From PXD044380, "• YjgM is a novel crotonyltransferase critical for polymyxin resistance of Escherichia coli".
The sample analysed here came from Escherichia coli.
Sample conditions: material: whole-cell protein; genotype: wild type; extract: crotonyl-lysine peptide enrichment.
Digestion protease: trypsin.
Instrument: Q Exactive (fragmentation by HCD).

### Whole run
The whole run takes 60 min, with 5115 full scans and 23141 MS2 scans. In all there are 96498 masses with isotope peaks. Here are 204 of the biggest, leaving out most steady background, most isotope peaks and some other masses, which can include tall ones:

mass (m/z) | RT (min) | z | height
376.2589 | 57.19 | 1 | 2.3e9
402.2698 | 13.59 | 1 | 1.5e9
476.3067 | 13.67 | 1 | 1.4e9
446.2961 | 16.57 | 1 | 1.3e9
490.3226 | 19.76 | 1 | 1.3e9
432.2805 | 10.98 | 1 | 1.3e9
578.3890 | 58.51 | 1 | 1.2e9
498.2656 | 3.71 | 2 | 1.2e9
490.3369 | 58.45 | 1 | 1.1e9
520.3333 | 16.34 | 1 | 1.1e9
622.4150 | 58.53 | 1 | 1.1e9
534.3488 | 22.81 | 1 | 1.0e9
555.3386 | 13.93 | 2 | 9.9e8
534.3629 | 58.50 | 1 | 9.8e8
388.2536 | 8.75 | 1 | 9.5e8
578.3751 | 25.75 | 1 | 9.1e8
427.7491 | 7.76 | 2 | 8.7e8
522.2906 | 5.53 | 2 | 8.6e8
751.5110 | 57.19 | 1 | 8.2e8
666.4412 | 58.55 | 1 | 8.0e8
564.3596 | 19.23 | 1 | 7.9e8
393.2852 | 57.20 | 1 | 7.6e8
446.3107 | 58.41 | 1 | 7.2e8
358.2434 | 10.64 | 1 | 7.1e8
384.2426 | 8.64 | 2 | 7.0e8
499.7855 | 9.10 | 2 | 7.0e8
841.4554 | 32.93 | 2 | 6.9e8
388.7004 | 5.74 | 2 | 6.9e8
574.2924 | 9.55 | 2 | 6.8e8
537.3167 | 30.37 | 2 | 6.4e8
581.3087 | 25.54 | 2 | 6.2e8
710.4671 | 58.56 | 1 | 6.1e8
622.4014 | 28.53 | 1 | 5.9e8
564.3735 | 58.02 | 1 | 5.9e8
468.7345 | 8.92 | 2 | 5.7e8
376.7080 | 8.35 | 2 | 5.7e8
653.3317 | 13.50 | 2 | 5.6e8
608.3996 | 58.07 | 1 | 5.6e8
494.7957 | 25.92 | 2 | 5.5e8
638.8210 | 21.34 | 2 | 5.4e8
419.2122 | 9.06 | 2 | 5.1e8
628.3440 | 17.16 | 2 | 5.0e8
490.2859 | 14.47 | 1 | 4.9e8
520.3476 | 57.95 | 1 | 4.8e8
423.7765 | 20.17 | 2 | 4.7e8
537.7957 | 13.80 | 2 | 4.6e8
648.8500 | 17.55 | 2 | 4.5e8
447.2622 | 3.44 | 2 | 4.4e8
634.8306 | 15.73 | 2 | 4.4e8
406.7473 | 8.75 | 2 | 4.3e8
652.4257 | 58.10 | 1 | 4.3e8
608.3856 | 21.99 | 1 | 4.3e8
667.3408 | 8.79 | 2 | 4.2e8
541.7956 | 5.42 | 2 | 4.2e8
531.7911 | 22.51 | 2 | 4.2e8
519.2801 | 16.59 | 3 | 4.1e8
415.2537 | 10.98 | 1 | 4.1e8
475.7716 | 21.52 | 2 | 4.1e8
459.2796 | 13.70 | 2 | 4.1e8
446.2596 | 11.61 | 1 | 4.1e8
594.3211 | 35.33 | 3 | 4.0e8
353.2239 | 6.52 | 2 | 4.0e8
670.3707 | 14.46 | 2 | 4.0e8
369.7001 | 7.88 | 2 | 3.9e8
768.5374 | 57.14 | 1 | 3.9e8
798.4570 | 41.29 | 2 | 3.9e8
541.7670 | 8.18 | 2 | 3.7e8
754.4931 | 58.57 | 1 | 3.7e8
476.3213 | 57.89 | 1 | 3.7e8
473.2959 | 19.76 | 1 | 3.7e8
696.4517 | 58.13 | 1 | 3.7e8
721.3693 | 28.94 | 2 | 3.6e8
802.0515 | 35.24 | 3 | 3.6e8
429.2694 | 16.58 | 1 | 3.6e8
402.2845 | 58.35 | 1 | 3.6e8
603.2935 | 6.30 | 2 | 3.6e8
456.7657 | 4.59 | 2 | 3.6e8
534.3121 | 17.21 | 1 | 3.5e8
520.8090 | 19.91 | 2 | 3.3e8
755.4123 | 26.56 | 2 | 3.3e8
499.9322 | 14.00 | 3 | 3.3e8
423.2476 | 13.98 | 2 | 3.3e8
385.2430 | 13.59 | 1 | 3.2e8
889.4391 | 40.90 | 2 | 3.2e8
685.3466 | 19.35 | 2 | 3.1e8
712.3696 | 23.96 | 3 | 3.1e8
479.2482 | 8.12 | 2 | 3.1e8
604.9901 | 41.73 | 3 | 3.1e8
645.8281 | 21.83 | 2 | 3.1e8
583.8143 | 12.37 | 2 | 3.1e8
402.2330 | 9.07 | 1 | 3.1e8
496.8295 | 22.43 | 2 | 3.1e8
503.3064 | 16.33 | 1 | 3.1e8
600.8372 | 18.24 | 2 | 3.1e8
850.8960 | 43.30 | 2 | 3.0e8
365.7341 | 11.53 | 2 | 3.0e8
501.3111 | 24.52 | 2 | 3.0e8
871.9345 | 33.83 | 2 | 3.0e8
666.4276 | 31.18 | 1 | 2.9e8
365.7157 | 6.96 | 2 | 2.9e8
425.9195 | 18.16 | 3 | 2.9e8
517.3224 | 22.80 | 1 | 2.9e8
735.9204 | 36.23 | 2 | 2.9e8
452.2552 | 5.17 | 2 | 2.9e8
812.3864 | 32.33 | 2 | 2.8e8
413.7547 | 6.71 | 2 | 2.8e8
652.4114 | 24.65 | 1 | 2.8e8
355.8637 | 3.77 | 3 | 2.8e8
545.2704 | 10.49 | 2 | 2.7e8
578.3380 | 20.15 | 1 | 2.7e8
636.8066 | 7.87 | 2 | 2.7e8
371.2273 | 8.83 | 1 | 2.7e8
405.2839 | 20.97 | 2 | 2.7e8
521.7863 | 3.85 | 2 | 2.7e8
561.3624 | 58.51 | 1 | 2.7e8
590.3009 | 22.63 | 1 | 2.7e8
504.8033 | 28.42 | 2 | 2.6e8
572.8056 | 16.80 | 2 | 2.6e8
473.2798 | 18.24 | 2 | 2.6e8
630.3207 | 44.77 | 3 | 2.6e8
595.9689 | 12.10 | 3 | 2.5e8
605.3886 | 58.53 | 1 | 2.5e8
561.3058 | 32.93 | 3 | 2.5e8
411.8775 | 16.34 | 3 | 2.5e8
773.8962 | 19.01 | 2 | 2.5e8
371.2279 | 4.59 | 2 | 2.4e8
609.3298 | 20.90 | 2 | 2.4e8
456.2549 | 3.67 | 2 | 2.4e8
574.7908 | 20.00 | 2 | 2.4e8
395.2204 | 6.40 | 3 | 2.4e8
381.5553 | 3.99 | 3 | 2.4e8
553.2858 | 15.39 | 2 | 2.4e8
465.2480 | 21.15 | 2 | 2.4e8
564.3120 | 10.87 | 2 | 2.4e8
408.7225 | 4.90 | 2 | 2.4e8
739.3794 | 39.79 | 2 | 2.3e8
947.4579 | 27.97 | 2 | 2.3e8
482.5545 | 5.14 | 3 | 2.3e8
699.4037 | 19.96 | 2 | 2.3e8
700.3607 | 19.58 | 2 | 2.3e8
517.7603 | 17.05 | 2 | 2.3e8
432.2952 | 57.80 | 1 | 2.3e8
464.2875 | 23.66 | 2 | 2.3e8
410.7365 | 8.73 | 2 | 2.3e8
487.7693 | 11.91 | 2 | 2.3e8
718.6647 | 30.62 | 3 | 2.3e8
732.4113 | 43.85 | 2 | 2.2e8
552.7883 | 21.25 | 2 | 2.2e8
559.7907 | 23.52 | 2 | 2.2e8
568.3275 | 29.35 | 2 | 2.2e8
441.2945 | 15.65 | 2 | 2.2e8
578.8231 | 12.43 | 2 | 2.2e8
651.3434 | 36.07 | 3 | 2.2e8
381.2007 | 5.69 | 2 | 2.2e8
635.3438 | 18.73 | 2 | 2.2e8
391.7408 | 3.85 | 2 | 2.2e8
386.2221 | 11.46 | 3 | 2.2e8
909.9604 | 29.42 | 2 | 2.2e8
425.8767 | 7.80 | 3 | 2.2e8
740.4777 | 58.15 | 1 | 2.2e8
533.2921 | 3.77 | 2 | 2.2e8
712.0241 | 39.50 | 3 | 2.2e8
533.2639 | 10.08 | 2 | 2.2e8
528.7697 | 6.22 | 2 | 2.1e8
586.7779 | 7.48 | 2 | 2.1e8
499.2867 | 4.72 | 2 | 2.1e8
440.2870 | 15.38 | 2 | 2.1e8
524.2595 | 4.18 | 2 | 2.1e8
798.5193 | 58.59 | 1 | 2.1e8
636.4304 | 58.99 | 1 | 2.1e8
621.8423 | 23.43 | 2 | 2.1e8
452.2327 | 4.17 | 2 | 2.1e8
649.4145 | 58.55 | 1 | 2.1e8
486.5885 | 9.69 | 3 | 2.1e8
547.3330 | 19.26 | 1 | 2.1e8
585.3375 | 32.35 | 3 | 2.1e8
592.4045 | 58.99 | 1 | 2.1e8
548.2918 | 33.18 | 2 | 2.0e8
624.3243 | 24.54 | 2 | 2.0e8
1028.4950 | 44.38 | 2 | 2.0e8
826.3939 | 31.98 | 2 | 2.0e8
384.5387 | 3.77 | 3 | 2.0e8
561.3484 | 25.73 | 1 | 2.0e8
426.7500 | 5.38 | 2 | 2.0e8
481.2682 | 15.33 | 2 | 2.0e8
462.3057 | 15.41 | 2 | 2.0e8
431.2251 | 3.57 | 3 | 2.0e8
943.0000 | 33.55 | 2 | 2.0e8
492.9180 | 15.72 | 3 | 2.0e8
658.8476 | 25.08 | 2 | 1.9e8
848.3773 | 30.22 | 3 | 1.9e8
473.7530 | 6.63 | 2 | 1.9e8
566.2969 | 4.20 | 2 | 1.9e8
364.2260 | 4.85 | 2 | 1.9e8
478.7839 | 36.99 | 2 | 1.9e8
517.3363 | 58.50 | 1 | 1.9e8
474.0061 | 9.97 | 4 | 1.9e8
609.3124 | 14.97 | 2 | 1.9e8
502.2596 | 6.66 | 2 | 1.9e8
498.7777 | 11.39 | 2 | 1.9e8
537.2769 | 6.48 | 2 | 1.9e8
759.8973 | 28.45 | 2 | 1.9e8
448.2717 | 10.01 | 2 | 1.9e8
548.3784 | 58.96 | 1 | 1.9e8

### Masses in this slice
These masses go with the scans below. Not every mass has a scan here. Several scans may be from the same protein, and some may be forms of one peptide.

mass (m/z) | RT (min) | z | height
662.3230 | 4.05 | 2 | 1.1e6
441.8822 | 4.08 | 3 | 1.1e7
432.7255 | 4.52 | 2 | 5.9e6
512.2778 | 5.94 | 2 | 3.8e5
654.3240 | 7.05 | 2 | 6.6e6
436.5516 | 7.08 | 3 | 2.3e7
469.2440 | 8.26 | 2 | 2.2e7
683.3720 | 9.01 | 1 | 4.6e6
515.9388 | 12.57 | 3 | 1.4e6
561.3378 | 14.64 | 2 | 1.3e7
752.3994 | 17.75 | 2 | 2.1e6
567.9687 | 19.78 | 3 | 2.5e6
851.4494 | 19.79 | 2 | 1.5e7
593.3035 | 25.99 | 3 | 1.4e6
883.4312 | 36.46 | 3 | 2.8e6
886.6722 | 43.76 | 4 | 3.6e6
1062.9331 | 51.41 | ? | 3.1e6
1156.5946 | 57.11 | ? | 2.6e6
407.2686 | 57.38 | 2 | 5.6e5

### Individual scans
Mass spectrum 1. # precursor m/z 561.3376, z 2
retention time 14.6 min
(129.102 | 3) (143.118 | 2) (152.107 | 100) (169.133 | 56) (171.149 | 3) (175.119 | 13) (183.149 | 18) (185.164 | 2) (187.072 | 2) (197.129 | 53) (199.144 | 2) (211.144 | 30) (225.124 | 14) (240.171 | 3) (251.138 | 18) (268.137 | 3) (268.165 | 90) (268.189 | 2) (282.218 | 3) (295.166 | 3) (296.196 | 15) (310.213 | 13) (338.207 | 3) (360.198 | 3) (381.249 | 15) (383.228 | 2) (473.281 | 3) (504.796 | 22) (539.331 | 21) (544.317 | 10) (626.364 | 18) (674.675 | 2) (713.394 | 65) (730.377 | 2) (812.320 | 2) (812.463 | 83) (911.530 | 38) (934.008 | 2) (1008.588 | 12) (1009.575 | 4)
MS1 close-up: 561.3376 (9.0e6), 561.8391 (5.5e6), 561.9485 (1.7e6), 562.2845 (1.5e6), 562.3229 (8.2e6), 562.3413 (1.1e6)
Putative peptide: IPVVSSPK(+68.03)AR
Reliability: 0.99
Peak identities:
(129.102 | 3) [unknown] (143.118 | 2) [unknown] (152.107 | 100) [unknown] (169.133 | 56) [int. PV-CO] (171.149 | 3) [int. VV-CO] (175.119 | 13) [y1] (183.149 | 18) [a2] (185.164 | 2) [unknown] (187.072 | 2) [unknown] (197.129 | 53) [int. PV] (199.144 | 2) [int. VV] (211.144 | 30) [b2] (225.124 | 14) [unknown] (240.171 | 3) [int. K(+68.03)A-CO] (251.138 | 18) [unknown] (268.137 | 3) [unknown] (268.165 | 90) [int. K(+68.03)A] (268.189 | 2) [unknown] (282.218 | 3) [a3] (295.166 | 3) [unknown] (296.196 | 15) [int. PVV] (310.213 | 13) [b3] (338.207 | 3) [unknown] (360.198 | 3) [unknown] (381.249 | 15) [unknown] (383.228 | 2) [int. PVVS] (473.281 | 3) [unknown] (504.796 | 22) [y9++] (539.331 | 21) [y4] (544.317 | 10) [unknown] (626.364 | 18) [y5] (674.675 | 2) [unknown] (713.394 | 65) [y6] (730.377 | 2) [unknown] (812.320 | 2) [unknown] (812.463 | 83) [y7] (911.530 | 38) [y8] (934.008 | 2) [unknown] (1008.588 | 12) [y9] (1009.575 | 4) [unknown]

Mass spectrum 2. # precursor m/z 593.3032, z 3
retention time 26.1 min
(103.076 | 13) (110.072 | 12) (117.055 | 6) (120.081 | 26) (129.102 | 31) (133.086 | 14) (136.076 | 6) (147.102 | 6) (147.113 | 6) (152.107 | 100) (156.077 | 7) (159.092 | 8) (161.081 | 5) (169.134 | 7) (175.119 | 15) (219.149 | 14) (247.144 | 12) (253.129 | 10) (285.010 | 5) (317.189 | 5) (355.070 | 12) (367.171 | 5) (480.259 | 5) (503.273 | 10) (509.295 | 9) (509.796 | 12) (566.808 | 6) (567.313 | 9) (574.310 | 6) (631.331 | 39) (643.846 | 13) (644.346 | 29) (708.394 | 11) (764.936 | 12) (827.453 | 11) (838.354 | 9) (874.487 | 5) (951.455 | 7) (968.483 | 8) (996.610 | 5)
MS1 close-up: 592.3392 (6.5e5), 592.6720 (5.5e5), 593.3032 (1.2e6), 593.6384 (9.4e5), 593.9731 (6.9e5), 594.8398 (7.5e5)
Putative peptide: AASHLNDELK(+68.03)GAWAAR
Reliability: 0.99
Peak identities:
(103.076 | 13) [unknown] (110.072 | 12) [Imm-H] (117.055 | 6) [unknown] (120.081 | 26) [unknown] (129.102 | 31) [unknown] (133.086 | 14) [unknown] (136.076 | 6) [unknown] (147.102 | 6) [unknown] (147.113 | 6) [unknown] (152.107 | 100) [unknown] (156.077 | 7) [unknown] (159.092 | 8) [Imm-W] (161.081 | 5) [unknown] (169.134 | 7) [unknown] (175.119 | 15) [y1] (219.149 | 14) [unknown] (247.144 | 12) [unknown] (253.129 | 10) [unknown] (285.010 | 5) [unknown] (317.189 | 5) [unknown] (355.070 | 12) [unknown] (367.171 | 5) [b4] (480.259 | 5) [b5] (503.273 | 10) [y4] (509.295 | 9) [unknown] (509.796 | 12) [unknown] (566.808 | 6) [unknown] (567.313 | 9) [unknown] (574.310 | 6) [y5] (631.331 | 39) [y6] (643.846 | 13) [unknown] (644.346 | 29) [unknown] (708.394 | 11) [unknown] (764.936 | 12) [unknown] (827.453 | 11) [y7] (838.354 | 9) [unknown] (874.487 | 5) [unknown] (951.455 | 7) [b9] (968.483 | 8) [unknown] (996.610 | 5) [unknown]

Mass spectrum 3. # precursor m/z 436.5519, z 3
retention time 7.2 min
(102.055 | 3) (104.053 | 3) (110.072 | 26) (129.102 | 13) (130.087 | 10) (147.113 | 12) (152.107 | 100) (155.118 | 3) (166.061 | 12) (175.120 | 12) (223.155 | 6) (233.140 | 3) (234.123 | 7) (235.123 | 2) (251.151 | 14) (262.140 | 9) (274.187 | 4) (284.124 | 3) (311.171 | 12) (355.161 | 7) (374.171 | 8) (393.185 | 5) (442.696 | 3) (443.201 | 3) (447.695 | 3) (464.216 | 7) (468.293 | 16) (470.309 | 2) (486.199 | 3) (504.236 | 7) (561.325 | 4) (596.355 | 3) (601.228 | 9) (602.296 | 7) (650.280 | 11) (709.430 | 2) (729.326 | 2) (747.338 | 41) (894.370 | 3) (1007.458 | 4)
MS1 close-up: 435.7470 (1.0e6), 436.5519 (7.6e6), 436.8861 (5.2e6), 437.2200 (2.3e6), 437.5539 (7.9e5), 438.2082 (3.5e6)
Putative peptide: NK(+68.03)IHPGEAMDK
Reliability: 0.99
Peak identities:
(102.055 | 3) [Imm-E] (104.053 | 3) [Imm-M] (110.072 | 26) [Imm-H] (129.102 | 13) [y1-H2O] (130.087 | 10) [y1-NH3] (147.113 | 12) [y1] (152.107 | 100) [unknown] (155.118 | 3) [unknown] (166.061 | 12) [unknown] (175.120 | 12) [unknown] (223.155 | 6) [unknown] (233.140 | 3) [unknown] (234.123 | 7) [unknown] (235.123 | 2) [unknown] (251.151 | 14) [unknown] (262.140 | 9) [y2] (274.187 | 4) [unknown] (284.124 | 3) [int. PGE] (311.171 | 12) [b2] (355.161 | 7) [int. PGEA] (374.171 | 8) [y7++] (393.185 | 5) [y3] (442.696 | 3) [y8++] (443.201 | 3) [unknown] (447.695 | 3) [unknown] (464.216 | 7) [y4] (468.293 | 16) [unknown] (470.309 | 2) [unknown] (486.199 | 3) [int. PGEAM] (504.236 | 7) [unknown] (561.325 | 4) [b4] (596.355 | 3) [unknown] (601.228 | 9) [int. PGEAMD] (602.296 | 7) [unknown] (650.280 | 11) [y6] (709.430 | 2) [unknown] (729.326 | 2) [y7-H2O] (747.338 | 41) [y7] (894.370 | 3) [unknown] (1007.458 | 4) [unknown]

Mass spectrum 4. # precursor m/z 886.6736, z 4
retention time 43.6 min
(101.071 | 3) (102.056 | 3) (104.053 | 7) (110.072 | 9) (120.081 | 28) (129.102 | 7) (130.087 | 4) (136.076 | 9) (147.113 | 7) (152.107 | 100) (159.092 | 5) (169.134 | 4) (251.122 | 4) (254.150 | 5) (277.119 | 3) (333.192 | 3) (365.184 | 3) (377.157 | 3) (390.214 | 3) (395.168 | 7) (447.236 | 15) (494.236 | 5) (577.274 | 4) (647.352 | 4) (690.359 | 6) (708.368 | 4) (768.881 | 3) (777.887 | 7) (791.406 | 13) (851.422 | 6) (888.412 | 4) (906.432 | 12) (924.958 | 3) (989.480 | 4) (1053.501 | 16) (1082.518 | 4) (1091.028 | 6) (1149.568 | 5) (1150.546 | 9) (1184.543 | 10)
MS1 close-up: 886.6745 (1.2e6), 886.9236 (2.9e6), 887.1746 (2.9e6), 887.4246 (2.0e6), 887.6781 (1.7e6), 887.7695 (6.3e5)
Putative peptide: EQHVTIPAHQVNAEFFEEGK(+68.03)MFDGSSIGGWK
Reliability: 0.99
Peak identities:
(101.071 | 3) [Imm-Q] (102.056 | 3) [a1] (104.053 | 7) [Imm-M] (110.072 | 9) [Imm-H] (120.081 | 28) [Imm-F] (129.102 | 7) [y1-H2O] (130.087 | 4) [y1-NH3] (136.076 | 9) [unknown] (147.113 | 7) [y1] (152.107 | 100) [unknown] (159.092 | 5) [Imm-W] (169.134 | 4) [unknown] (251.122 | 4) [unknown] (254.150 | 5) [int. GK(+68.03)] (277.119 | 3) [int. EF] (333.192 | 3) [y2] (365.184 | 3) [unknown] (377.157 | 3) [b3-H2O] (390.214 | 3) [y3] (395.168 | 7) [b3] (447.236 | 15) [y4] (494.236 | 5) [b4] (577.274 | 4) [b5-H2O] (647.352 | 4) [y6] (690.359 | 6) [b6-H2O] (708.368 | 4) [b6] (768.881 | 3) [b14-H2O++] (777.887 | 7) [b14++] (791.406 | 13) [y8] (851.422 | 6) [b15++] (888.412 | 4) [unknown] (906.432 | 12) [y9] (924.958 | 3) [b16++] (989.480 | 4) [b17++] (1053.501 | 16) [y10] (1082.518 | 4) [b19++] (1091.028 | 6) [unknown] (1149.568 | 5) [unknown] (1150.546 | 9) [unknown] (1184.543 | 10) [y11]

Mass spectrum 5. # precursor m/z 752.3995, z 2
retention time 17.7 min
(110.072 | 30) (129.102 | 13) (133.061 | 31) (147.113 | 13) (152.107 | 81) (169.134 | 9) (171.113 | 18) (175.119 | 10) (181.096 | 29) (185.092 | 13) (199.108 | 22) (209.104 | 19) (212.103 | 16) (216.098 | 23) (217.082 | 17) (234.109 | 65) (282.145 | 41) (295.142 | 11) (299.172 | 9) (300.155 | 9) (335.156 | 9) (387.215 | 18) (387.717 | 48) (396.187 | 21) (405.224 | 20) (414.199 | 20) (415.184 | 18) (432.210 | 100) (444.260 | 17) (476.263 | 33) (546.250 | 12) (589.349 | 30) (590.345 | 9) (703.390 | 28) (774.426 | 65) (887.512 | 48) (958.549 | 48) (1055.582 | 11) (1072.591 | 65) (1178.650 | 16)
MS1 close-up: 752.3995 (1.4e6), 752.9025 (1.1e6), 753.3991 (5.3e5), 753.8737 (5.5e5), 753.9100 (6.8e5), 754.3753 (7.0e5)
Putative peptide: HAK(+68.03)AINALANPTTN
Reliability: 0.90
Peak identities:
(110.072 | 30) [Imm-H] (129.102 | 13) [unknown] (133.061 | 31) [y1] (147.113 | 13) [unknown] (152.107 | 81) [unknown] (169.134 | 9) [unknown] (171.113 | 18) [int. PT-CO] (175.119 | 10) [unknown] (181.096 | 29) [int. PT-H2O] (185.092 | 13) [unknown] (199.108 | 22) [int. PT] (209.104 | 19) [b2] (212.103 | 16) [int. NP] (216.098 | 23) [y2-H2O] (217.082 | 17) [y2-NH3] (234.109 | 65) [y2] (282.145 | 41) [int. PTT-H2O] (295.142 | 11) [unknown] (299.172 | 9) [int. AIN] (300.155 | 9) [int. PTT] (335.156 | 9) [y3] (387.215 | 18) [b3-H2O] (387.717 | 48) [b7++] (396.187 | 21) [unknown] (405.224 | 20) [b3] (414.199 | 20) [y4-H2O] (415.184 | 18) [y4-NH3] (432.210 | 100) [y4] (444.260 | 17) [b8++] (476.263 | 33) [b4] (546.250 | 12) [y5] (589.349 | 30) [b5] (590.345 | 9) [unknown] (703.390 | 28) [b6] (774.426 | 65) [b7] (887.512 | 48) [b8] (958.549 | 48) [b9] (1055.582 | 11) [unknown] (1072.591 | 65) [b10] (1178.650 | 16) [unknown]

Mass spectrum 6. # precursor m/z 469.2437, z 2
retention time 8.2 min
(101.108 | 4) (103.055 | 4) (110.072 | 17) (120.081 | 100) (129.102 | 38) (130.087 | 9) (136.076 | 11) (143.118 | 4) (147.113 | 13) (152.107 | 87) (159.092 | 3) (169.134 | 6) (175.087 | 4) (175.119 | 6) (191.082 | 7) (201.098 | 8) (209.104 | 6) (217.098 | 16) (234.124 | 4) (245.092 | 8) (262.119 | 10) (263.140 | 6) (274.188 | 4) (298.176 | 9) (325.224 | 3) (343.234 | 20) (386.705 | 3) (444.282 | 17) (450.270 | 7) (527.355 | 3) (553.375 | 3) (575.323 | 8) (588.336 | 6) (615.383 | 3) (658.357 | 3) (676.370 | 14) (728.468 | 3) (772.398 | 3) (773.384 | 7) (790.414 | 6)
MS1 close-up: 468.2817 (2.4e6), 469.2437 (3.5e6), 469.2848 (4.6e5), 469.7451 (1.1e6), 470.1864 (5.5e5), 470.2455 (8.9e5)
Putative peptide: FNTMTK(+68.03)K
Reliability: 0.99
Peak identities:
(101.108 | 4) [Imm-K] (103.055 | 4) [unknown] (110.072 | 17) [unknown] (120.081 | 100) [Imm-F] (129.102 | 38) [y1-H2O] (130.087 | 9) [y1-NH3] (136.076 | 11) [unknown] (143.118 | 4) [unknown] (147.113 | 13) [y1] (152.107 | 87) [unknown] (159.092 | 3) [unknown] (169.134 | 6) [unknown] (175.087 | 4) [unknown] (175.119 | 6) [unknown] (191.082 | 7) [unknown] (201.098 | 8) [unknown] (209.104 | 6) [unknown] (217.098 | 16) [unknown] (234.124 | 4) [a2] (245.092 | 8) [b2-NH3] (262.119 | 10) [b2] (263.140 | 6) [unknown] (274.188 | 4) [unknown] (298.176 | 9) [int. TK(+68.03)] (325.224 | 3) [y2-H2O] (343.234 | 20) [y2] (386.705 | 3) [y6-H2O++] (444.282 | 17) [y3] (450.270 | 7) [unknown] (527.355 | 3) [unknown] (553.375 | 3) [unknown] (575.323 | 8) [y4] (588.336 | 6) [unknown] (615.383 | 3) [unknown] (658.357 | 3) [y5-H2O] (676.370 | 14) [y5] (728.468 | 3) [unknown] (772.398 | 3) [y6-H2O] (773.384 | 7) [y6-NH3] (790.414 | 6) [y6]

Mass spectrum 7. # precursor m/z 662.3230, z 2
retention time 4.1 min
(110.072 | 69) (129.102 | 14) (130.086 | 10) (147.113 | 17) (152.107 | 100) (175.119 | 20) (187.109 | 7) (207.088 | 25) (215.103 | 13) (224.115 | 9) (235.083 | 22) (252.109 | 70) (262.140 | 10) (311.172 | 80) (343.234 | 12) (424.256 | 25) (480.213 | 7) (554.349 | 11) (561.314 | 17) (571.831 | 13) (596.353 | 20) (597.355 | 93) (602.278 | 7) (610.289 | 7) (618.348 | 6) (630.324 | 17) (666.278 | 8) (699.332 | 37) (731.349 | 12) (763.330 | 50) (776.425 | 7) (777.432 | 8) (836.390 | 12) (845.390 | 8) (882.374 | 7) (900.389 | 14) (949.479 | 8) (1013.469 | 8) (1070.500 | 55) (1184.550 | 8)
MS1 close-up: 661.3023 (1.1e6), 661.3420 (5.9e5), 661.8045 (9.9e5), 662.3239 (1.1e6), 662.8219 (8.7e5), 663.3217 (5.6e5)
Relative to scan 3, the neutral mass is about 16.00 Da heavier. The peaks in common include scan 3's b2, b4, y1 and y2. Moved by the same mass: that scan's y4 to 480.213, y6 to 666.278, y7 to 763.330.
Putative peptide: NK(+68.03)IHPGEAM(+15.99)DK
Reliability: 0.99
Peak identities:
(110.072 | 69) [Imm-H] (129.102 | 14) [y1-H2O] (130.086 | 10) [y1-NH3] (147.113 | 17) [y1] (152.107 | 100) [unknown] (175.119 | 20) [unknown] (187.109 | 7) [unknown] (207.088 | 25) [unknown] (215.103 | 13) [unknown] (224.115 | 9) [unknown] (235.083 | 22) [unknown] (252.109 | 70) [unknown] (262.140 | 10) [y2] (311.172 | 80) [b2] (343.234 | 12) [unknown] (424.256 | 25) [b3] (480.213 | 7) [y4] (554.349 | 11) [unknown] (561.314 | 17) [b4] (571.831 | 13) [unknown] (596.353 | 20) [unknown] (597.355 | 93) [unknown] (602.278 | 7) [y6-CH4SO] (610.289 | 7) [unknown] (618.348 | 6) [unknown] (630.324 | 17) [precursor-CH4SO++] (666.278 | 8) [y6] (699.332 | 37) [y7-CH4SO] (731.349 | 12) [unknown] (763.330 | 50) [y7] (776.425 | 7) [unknown] (777.432 | 8) [unknown] (836.390 | 12) [y8-CH4SO] (845.390 | 8) [unknown] (882.374 | 7) [y8-H2O] (900.389 | 14) [y8] (949.479 | 8) [y9-CH4SO] (1013.469 | 8) [y9] (1070.500 | 55) [unknown] (1184.550 | 8) [unknown]

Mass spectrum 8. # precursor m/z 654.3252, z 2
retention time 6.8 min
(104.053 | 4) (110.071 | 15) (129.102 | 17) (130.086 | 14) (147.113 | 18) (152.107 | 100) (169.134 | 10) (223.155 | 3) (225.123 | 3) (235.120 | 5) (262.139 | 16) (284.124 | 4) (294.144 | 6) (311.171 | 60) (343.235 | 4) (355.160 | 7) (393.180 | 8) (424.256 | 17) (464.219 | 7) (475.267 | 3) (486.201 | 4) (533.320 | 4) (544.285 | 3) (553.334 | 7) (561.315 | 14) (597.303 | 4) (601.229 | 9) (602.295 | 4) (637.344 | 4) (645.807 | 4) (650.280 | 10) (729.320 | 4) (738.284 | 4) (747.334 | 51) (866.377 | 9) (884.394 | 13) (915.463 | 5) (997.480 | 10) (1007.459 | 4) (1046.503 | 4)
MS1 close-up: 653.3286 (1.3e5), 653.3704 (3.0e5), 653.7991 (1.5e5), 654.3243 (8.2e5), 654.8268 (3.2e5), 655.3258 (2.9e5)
Same neutral mass as scan 3, at another charge and at about the same time. Recurring here: that scan's b2, b4, y1, y2, y3, y4, y6 and y7.
Putative peptide: NK(+68.03)IHPGEAMDK
Reliability: 0.99
Peak identities:
(104.053 | 4) [Imm-M] (110.071 | 15) [Imm-H] (129.102 | 17) [y1-H2O] (130.086 | 14) [y1-NH3] (147.113 | 18) [y1] (152.107 | 100) [unknown] (169.134 | 10) [unknown] (223.155 | 3) [unknown] (225.123 | 3) [unknown] (235.120 | 5) [int. HP] (262.139 | 16) [y2] (284.124 | 4) [int. PGE] (294.144 | 6) [b2-NH3] (311.171 | 60) [b2] (343.235 | 4) [unknown] (355.160 | 7) [int. PGEA] (393.180 | 8) [y3] (424.256 | 17) [b3] (464.219 | 7) [y4] (475.267 | 3) [unknown] (486.201 | 4) [int. PGEAM] (533.320 | 4) [a4] (544.285 | 3) [b4-NH3] (553.334 | 7) [unknown] (561.315 | 14) [b4] (597.303 | 4) [y10++] (601.229 | 9) [int. PGEAMD] (602.295 | 4) [unknown] (637.344 | 4) [unknown] (645.807 | 4) [precursor-NH3++] (650.280 | 10) [y6] (729.320 | 4) [y7-H2O] (738.284 | 4) [unknown] (747.334 | 51) [y7] (866.377 | 9) [y8-H2O] (884.394 | 13) [y8] (915.463 | 5) [b8] (997.480 | 10) [y9] (1007.459 | 4) [unknown] (1046.503 | 4) [b9]

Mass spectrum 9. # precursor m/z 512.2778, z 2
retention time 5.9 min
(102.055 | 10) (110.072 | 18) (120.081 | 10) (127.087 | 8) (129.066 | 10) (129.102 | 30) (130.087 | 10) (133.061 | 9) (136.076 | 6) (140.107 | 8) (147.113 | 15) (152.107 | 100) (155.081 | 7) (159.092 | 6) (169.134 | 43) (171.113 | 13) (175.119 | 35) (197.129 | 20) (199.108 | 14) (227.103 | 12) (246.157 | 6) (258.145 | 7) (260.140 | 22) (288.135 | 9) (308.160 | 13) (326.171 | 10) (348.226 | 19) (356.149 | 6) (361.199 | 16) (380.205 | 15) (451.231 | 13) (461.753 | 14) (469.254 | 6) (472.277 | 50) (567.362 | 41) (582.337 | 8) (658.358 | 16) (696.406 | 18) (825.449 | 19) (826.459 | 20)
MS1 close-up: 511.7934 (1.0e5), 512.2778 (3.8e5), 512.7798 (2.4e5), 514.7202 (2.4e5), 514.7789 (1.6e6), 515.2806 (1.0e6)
Putative peptide: TPEEPVK(+68.03)R
Reliability: 0.99
Peak identities:
(102.055 | 10) [Imm-E] (110.072 | 18) [unknown] (120.081 | 10) [unknown] (127.087 | 8) [unknown] (129.066 | 10) [unknown] (129.102 | 30) [unknown] (130.087 | 10) [unknown] (133.061 | 9) [unknown] (136.076 | 6) [unknown] (140.107 | 8) [unknown] (147.113 | 15) [unknown] (152.107 | 100) [unknown] (155.081 | 7) [unknown] (159.092 | 6) [unknown] (169.134 | 43) [unknown] (171.113 | 13) [a2] (175.119 | 35) [y1] (197.129 | 20) [unknown] (199.108 | 14) [b2] (227.103 | 12) [unknown] (246.157 | 6) [unknown] (258.145 | 7) [unknown] (260.140 | 22) [unknown] (288.135 | 9) [unknown] (308.160 | 13) [int. EPV-H2O] (326.171 | 10) [int. EPV] (348.226 | 19) [unknown] (356.149 | 6) [int. PEE] (361.199 | 16) [unknown] (380.205 | 15) [unknown] (451.231 | 13) [unknown] (461.753 | 14) [y7++] (469.254 | 6) [unknown] (472.277 | 50) [unknown] (567.362 | 41) [y4] (582.337 | 8) [unknown] (658.358 | 16) [unknown] (696.406 | 18) [y5] (825.449 | 19) [y6] (826.459 | 20) [y6 isotope]

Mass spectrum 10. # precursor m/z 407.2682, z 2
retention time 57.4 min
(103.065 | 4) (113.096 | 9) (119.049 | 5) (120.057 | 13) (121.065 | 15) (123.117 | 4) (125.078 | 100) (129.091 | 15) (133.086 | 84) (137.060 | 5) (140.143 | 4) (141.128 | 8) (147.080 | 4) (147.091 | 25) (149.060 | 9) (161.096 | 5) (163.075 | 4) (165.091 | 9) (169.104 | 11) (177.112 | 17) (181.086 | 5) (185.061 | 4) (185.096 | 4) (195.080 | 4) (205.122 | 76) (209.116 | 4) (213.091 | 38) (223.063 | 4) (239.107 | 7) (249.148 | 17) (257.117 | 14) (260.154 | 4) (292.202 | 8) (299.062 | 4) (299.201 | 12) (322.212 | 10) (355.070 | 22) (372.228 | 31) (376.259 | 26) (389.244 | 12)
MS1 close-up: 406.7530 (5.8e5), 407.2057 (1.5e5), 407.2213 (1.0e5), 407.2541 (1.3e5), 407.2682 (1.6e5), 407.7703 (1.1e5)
Putative peptide: unknown

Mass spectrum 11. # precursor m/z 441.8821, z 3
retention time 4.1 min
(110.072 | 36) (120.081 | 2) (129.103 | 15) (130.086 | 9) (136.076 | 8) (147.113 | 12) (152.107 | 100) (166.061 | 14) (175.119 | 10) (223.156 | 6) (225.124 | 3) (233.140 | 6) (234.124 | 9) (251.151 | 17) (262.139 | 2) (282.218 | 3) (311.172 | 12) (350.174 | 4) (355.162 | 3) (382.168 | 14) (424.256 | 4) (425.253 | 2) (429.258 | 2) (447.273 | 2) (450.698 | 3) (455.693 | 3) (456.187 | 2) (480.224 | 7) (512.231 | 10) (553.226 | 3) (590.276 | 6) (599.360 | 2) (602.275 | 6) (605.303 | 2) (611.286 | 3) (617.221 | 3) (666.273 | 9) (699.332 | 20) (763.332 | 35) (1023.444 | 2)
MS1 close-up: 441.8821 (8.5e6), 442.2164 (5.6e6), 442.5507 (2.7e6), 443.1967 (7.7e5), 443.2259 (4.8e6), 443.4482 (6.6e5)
The same neutral mass as scan 7, at another charge and at about the same time. The peaks in common include that scan's b2, b3, y1, y2, y6 and y7.
Putative peptide: NK(+68.03)IHPGEAM(+15.99)DK
Reliability: 0.99
Peak identities:
(110.072 | 36) [Imm-H] (120.081 | 2) [unknown] (129.103 | 15) [y1-H2O] (130.086 | 9) [y1-NH3] (136.076 | 8) [unknown] (147.113 | 12) [y1] (152.107 | 100) [unknown] (166.061 | 14) [unknown] (175.119 | 10) [unknown] (223.156 | 6) [unknown] (225.124 | 3) [unknown] (233.140 | 6) [unknown] (234.124 | 9) [unknown] (251.151 | 17) [unknown] (262.139 | 2) [y2] (282.218 | 3) [unknown] (311.172 | 12) [b2] (350.174 | 4) [unknown] (355.162 | 3) [int. PGEA] (382.168 | 14) [y7++] (424.256 | 4) [b3] (425.253 | 2) [unknown] (429.258 | 2) [unknown] (447.273 | 2) [int. K(+68.03)IH] (450.698 | 3) [y8++] (455.693 | 3) [unknown] (456.187 | 2) [unknown] (480.224 | 7) [unknown] (512.231 | 10) [unknown] (553.226 | 3) [unknown] (590.276 | 6) [unknown] (599.360 | 2) [unknown] (602.275 | 6) [y6-CH4SO] (605.303 | 2) [y10++] (611.286 | 3) [unknown] (617.221 | 3) [int. PGEAM(+15.99)D] (666.273 | 9) [y6] (699.332 | 20) [y7-CH4SO] (763.332 | 35) [y7] (1023.444 | 2) [unknown]

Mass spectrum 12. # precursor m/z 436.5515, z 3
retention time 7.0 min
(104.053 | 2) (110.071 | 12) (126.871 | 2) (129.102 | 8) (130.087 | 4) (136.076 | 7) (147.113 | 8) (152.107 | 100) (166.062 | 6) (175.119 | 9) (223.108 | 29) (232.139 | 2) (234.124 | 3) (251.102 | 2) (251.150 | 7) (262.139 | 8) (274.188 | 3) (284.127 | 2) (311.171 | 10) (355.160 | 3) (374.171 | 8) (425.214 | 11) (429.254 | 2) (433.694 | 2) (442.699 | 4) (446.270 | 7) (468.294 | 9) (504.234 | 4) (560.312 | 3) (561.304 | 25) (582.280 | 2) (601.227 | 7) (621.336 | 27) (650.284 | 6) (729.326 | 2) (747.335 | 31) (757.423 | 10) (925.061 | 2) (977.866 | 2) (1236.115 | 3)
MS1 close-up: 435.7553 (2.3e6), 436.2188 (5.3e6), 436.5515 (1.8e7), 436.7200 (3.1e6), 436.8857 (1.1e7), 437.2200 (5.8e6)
The same precursor as scan 3 and at about the same time. The peaks in common include scan 3's b2, y1, y2, y6, y7, y7++ and y8++.
Putative peptide: NK(+68.03)IHPGEAMDK
Reliability: 0.99
Peak identities:
(104.053 | 2) [Imm-M] (110.071 | 12) [Imm-H] (126.871 | 2) [unknown] (129.102 | 8) [y1-H2O] (130.087 | 4) [y1-NH3] (136.076 | 7) [unknown] (147.113 | 8) [y1] (152.107 | 100) [unknown] (166.062 | 6) [unknown] (175.119 | 9) [unknown] (223.108 | 29) [unknown] (232.139 | 2) [unknown] (234.124 | 3) [unknown] (251.102 | 2) [unknown] (251.150 | 7) [unknown] (262.139 | 8) [y2] (274.188 | 3) [unknown] (284.127 | 2) [unknown] (311.171 | 10) [b2] (355.160 | 3) [int. PGEA] (374.171 | 8) [y7++] (425.214 | 11) [unknown] (429.254 | 2) [unknown] (433.694 | 2) [y8-H2O++] (442.699 | 4) [y8++] (446.270 | 7) [unknown] (468.294 | 9) [unknown] (504.234 | 4) [unknown] (560.312 | 3) [unknown] (561.304 | 25) [unknown] (582.280 | 2) [unknown] (601.227 | 7) [int. PGEAMD] (621.336 | 27) [unknown] (650.284 | 6) [y6] (729.326 | 2) [y7-H2O] (747.335 | 31) [y7] (757.423 | 10) [unknown] (925.061 | 2) [unknown] (977.866 | 2) [unknown] (1236.115 | 3) [unknown]

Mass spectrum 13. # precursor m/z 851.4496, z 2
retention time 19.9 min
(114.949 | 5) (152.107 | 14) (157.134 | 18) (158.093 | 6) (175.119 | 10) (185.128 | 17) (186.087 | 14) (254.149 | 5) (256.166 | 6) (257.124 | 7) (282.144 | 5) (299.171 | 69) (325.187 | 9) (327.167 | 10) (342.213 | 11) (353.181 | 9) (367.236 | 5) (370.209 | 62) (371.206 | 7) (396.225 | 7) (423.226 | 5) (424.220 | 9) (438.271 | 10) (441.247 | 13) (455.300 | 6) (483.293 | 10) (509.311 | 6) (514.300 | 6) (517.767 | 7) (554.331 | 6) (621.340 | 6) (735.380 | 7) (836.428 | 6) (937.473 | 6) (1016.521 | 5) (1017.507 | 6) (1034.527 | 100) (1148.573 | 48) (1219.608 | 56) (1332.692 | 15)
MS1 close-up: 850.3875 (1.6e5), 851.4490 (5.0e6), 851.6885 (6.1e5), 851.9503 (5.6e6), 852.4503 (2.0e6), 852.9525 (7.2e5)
Putative peptide: AINALANPTTNSYK(+68.03)R
Reliability: 0.99
Peak identities:
(114.949 | 5) [unknown] (152.107 | 14) [unknown] (157.134 | 18) [a2] (158.093 | 6) [y1-NH3] (175.119 | 10) [y1] (185.128 | 17) [b2] (186.087 | 14) [int. NA] (254.149 | 5) [unknown] (256.166 | 6) [int. ALA] (257.124 | 7) [unknown] (282.144 | 5) [b3-NH3] (299.171 | 69) [b3] (325.187 | 9) [unknown] (327.167 | 10) [unknown] (342.213 | 11) [a4] (353.181 | 9) [b4-NH3] (367.236 | 5) [unknown] (370.209 | 62) [b4] (371.206 | 7) [unknown] (396.225 | 7) [int. LANP] (423.226 | 5) [unknown] (424.220 | 9) [unknown] (438.271 | 10) [unknown] (441.247 | 13) [unknown] (455.300 | 6) [a5] (483.293 | 10) [b5] (509.311 | 6) [unknown] (514.300 | 6) [unknown] (517.767 | 7) [y8++] (554.331 | 6) [b6] (621.340 | 6) [y4] (735.380 | 7) [y5] (836.428 | 6) [y6] (937.473 | 6) [y7] (1016.521 | 5) [y8-H2O] (1017.507 | 6) [y8-NH3] (1034.527 | 100) [y8] (1148.573 | 48) [y9] (1219.608 | 56) [y10] (1332.692 | 15) [y11]

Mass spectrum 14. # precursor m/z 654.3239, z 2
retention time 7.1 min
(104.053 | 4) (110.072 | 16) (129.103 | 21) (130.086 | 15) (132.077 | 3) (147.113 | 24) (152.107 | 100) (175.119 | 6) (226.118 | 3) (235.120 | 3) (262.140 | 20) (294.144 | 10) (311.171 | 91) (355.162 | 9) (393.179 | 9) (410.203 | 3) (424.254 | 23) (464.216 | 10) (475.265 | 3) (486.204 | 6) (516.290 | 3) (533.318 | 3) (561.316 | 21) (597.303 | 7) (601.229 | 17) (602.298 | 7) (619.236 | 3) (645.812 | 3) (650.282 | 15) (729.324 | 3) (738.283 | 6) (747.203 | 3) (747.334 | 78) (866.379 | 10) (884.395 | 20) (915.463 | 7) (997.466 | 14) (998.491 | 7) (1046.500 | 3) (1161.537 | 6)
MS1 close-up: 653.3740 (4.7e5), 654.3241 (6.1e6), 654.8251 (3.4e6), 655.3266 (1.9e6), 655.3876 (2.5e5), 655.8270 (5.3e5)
Same neutral mass as scan 12, in a different charge state and at about the same time. The peaks in common include that scan's b2, y1, y2, y6 and y7.
Putative peptide: NK(+68.03)IHPGEAMDK
Reliability: 0.99
Peak identities:
(104.053 | 4) [Imm-M] (110.072 | 16) [Imm-H] (129.103 | 21) [y1-H2O] (130.086 | 15) [y1-NH3] (132.077 | 3) [unknown] (147.113 | 24) [y1] (152.107 | 100) [unknown] (175.119 | 6) [unknown] (226.118 | 3) [unknown] (235.120 | 3) [int. HP] (262.140 | 20) [y2] (294.144 | 10) [b2-NH3] (311.171 | 91) [b2] (355.162 | 9) [int. PGEA] (393.179 | 9) [y3] (410.203 | 3) [unknown] (424.254 | 23) [b3] (464.216 | 10) [y4] (475.265 | 3) [unknown] (486.204 | 6) [int. PGEAM] (516.290 | 3) [unknown] (533.318 | 3) [a4] (561.316 | 21) [b4] (597.303 | 7) [y10++] (601.229 | 17) [int. PGEAMD] (602.298 | 7) [unknown] (619.236 | 3) [unknown] (645.812 | 3) [precursor-NH3++] (650.282 | 15) [y6] (729.324 | 3) [y7-H2O] (738.283 | 6) [unknown] (747.203 | 3) [unknown] (747.334 | 78) [y7] (866.379 | 10) [y8-H2O] (884.395 | 20) [y8] (915.463 | 7) [b8] (997.466 | 14) [y9] (998.491 | 7) [unknown] (1046.500 | 3) [b9] (1161.537 | 6) [b10]

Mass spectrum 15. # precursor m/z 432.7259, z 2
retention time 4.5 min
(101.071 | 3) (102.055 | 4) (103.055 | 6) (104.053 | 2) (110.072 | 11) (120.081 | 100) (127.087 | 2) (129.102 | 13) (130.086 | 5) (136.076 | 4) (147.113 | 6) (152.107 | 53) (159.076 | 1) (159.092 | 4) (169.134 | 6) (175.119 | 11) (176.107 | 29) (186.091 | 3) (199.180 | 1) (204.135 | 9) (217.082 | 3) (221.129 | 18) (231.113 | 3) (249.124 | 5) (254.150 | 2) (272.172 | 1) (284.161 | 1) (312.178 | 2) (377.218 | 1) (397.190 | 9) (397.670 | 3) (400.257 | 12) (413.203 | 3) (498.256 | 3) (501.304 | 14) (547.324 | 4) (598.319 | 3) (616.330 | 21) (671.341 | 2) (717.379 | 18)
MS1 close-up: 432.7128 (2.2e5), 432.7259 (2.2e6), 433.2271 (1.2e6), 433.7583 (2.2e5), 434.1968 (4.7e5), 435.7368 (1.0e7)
Putative peptide: FTDTK(+68.03)GK
Reliability: 0.99
Peak identities:
(101.071 | 3) [unknown] (102.055 | 4) [unknown] (103.055 | 6) [unknown] (104.053 | 2) [unknown] (110.072 | 11) [unknown] (120.081 | 100) [Imm-F] (127.087 | 2) [unknown] (129.102 | 13) [y1-H2O] (130.086 | 5) [y1-NH3] (136.076 | 4) [unknown] (147.113 | 6) [y1] (152.107 | 53) [unknown] (159.076 | 1) [unknown] (159.092 | 4) [unknown] (169.134 | 6) [unknown] (175.119 | 11) [unknown] (176.107 | 29) [unknown] (186.091 | 3) [unknown] (199.180 | 1) [unknown] (204.135 | 9) [y2] (217.082 | 3) [int. TD] (221.129 | 18) [a2] (231.113 | 3) [b2-H2O] (249.124 | 5) [b2] (254.150 | 2) [int. K(+68.03)G] (272.172 | 1) [unknown] (284.161 | 1) [unknown] (312.178 | 2) [unknown] (377.218 | 1) [unknown] (397.190 | 9) [unknown] (397.670 | 3) [unknown] (400.257 | 12) [y3] (413.203 | 3) [int. DTK(+68.03)] (498.256 | 3) [unknown] (501.304 | 14) [y4] (547.324 | 4) [unknown] (598.319 | 3) [y5-H2O] (616.330 | 21) [y5] (671.341 | 2) [unknown] (717.379 | 18) [y6]

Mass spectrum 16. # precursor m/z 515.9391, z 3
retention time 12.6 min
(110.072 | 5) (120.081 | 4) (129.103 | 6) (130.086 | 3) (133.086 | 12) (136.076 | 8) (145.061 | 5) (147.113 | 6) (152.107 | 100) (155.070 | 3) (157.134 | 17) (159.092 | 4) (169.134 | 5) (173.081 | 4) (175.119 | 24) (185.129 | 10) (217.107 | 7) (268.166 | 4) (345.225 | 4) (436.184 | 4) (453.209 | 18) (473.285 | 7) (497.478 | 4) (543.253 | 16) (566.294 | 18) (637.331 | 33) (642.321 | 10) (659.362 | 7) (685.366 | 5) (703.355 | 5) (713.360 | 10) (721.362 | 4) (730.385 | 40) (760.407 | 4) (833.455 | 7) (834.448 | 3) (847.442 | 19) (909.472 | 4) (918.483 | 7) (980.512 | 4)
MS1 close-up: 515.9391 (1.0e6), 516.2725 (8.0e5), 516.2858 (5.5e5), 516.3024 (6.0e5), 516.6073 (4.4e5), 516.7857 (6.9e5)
Putative peptide: RQEEVAK(+68.03)AIYDR
Reliability: 0.99
Peak identities:
(110.072 | 5) [unknown] (120.081 | 4) [unknown] (129.103 | 6) [unknown] (130.086 | 3) [unknown] (133.086 | 12) [unknown] (136.076 | 8) [Imm-Y] (145.061 | 5) [unknown] (147.113 | 6) [unknown] (152.107 | 100) [unknown] (155.070 | 3) [unknown] (157.134 | 17) [unknown] (159.092 | 4) [unknown] (169.134 | 5) [unknown] (173.081 | 4) [unknown] (175.119 | 24) [y1] (185.129 | 10) [unknown] (217.107 | 7) [unknown] (268.166 | 4) [unknown] (345.225 | 4) [unknown] (436.184 | 4) [y3-NH3] (453.209 | 18) [y3] (473.285 | 7) [unknown] (497.478 | 4) [unknown] (543.253 | 16) [b4] (566.294 | 18) [y4] (637.331 | 33) [y5] (642.321 | 10) [b5] (659.362 | 7) [unknown] (685.366 | 5) [a6] (703.355 | 5) [unknown] (713.360 | 10) [b6] (721.362 | 4) [unknown] (730.385 | 40) [unknown] (760.407 | 4) [unknown] (833.455 | 7) [y6] (834.448 | 3) [unknown] (847.442 | 19) [unknown] (909.472 | 4) [b7] (918.483 | 7) [unknown] (980.512 | 4) [b8]
Probably mixed in: LASTWQGIR, 2+, precursor 516.29. Ions: b2 185.129, y3 345.225, y4 473.285, y5 659.362, y6 760.407, y7 847.442, y8 918.483

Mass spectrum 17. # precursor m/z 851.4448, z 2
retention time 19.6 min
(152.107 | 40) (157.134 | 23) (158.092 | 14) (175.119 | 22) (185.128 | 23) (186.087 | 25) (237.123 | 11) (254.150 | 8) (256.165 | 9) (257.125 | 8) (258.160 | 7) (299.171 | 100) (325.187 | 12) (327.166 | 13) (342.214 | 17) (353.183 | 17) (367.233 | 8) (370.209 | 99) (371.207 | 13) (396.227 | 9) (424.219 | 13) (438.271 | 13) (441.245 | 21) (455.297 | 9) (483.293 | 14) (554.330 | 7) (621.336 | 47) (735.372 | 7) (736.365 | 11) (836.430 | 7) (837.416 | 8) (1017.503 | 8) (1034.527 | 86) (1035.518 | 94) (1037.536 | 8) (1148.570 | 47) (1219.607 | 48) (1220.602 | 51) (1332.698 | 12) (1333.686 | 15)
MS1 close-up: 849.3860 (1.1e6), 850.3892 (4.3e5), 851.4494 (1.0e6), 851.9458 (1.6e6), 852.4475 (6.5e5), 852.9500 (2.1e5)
Same precursor as scan 13 and at about the same time. Recurring here: that scan's y1, y4, y5, y6, y8, y9, y10 and y11.
Putative peptide: AINALANPTTNSYK(+68.03)R
Reliability: 0.90
Peak identities:
(152.107 | 40) [unknown] (157.134 | 23) [a2] (158.092 | 14) [y1-NH3] (175.119 | 22) [y1] (185.128 | 23) [b2] (186.087 | 25) [int. NA] (237.123 | 11) [unknown] (254.150 | 8) [unknown] (256.165 | 9) [int. ALA] (257.125 | 8) [unknown] (258.160 | 7) [unknown] (299.171 | 100) [b3] (325.187 | 12) [unknown] (327.166 | 13) [unknown] (342.214 | 17) [a4] (353.183 | 17) [b4-NH3] (367.233 | 8) [unknown] (370.209 | 99) [b4] (371.207 | 13) [unknown] (396.227 | 9) [int. LANP] (424.219 | 13) [unknown] (438.271 | 13) [unknown] (441.245 | 21) [unknown] (455.297 | 9) [a5] (483.293 | 14) [b5] (554.330 | 7) [b6] (621.336 | 47) [y4] (735.372 | 7) [y5] (736.365 | 11) [unknown] (836.430 | 7) [y6] (837.416 | 8) [unknown] (1017.503 | 8) [y8-NH3] (1034.527 | 86) [y8] (1035.518 | 94) [unknown] (1037.536 | 8) [unknown] (1148.570 | 47) [y9] (1219.607 | 48) [y10] (1220.602 | 51) [y10 isotope] (1332.698 | 12) [y11] (1333.686 | 15) [unknown]

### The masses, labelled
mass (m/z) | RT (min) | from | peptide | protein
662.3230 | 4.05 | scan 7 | NK(+68.03)IHPGEAM(+15.99)DK | glnA
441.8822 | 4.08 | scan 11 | NK(+68.03)IHPGEAM(+15.99)DK | glnA
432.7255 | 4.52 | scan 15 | FTDTK(+68.03)GK | glnA
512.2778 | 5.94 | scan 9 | TPEEPVK(+68.03)R | wzzE
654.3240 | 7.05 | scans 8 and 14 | NK(+68.03)IHPGEAMDK | glnA
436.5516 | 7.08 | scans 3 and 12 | NK(+68.03)IHPGEAMDK | glnA
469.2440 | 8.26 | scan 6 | FNTMTK(+68.03)K | glnA
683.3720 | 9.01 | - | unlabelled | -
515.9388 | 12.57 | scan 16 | RQEEVAK(+68.03)AIYDR | wzzE
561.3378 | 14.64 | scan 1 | IPVVSSPK(+68.03)AR | glnA
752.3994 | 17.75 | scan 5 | HAK(+68.03)AINALANPTTN | glnA
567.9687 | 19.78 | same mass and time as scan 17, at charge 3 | AINALANPTTNSYK(+68.03)R | glnA
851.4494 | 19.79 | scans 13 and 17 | AINALANPTTNSYK(+68.03)R | glnA
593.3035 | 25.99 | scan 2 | AASHLNDELK(+68.03)GAWAAR | wzzE
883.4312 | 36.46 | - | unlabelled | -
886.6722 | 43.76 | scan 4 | EQHVTIPAHQVNAEFFEEGK(+68.03)MFDGSSIGGWK | glnA
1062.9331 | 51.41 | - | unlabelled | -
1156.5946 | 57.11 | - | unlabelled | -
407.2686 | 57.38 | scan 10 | unlabelled | -

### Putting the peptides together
- Scans 1, 3, 4, 5, 6, 7, 8, 11, 12, 13, 14, 15 and 17: 7 peptides of Glutamine synthetase (glnA, P0A9C7). These scans cover residues 22-59, 226-232, 305-322, 346-355 and 385-395 of its 469 residues.
- Scans 2, 9 and 16: 3 peptides of ECA polysaccharide chain length modulation protein (wzzE, P0AG01). These scans cover residues 186-201, 211-222 and 310-317 of its 348 residues.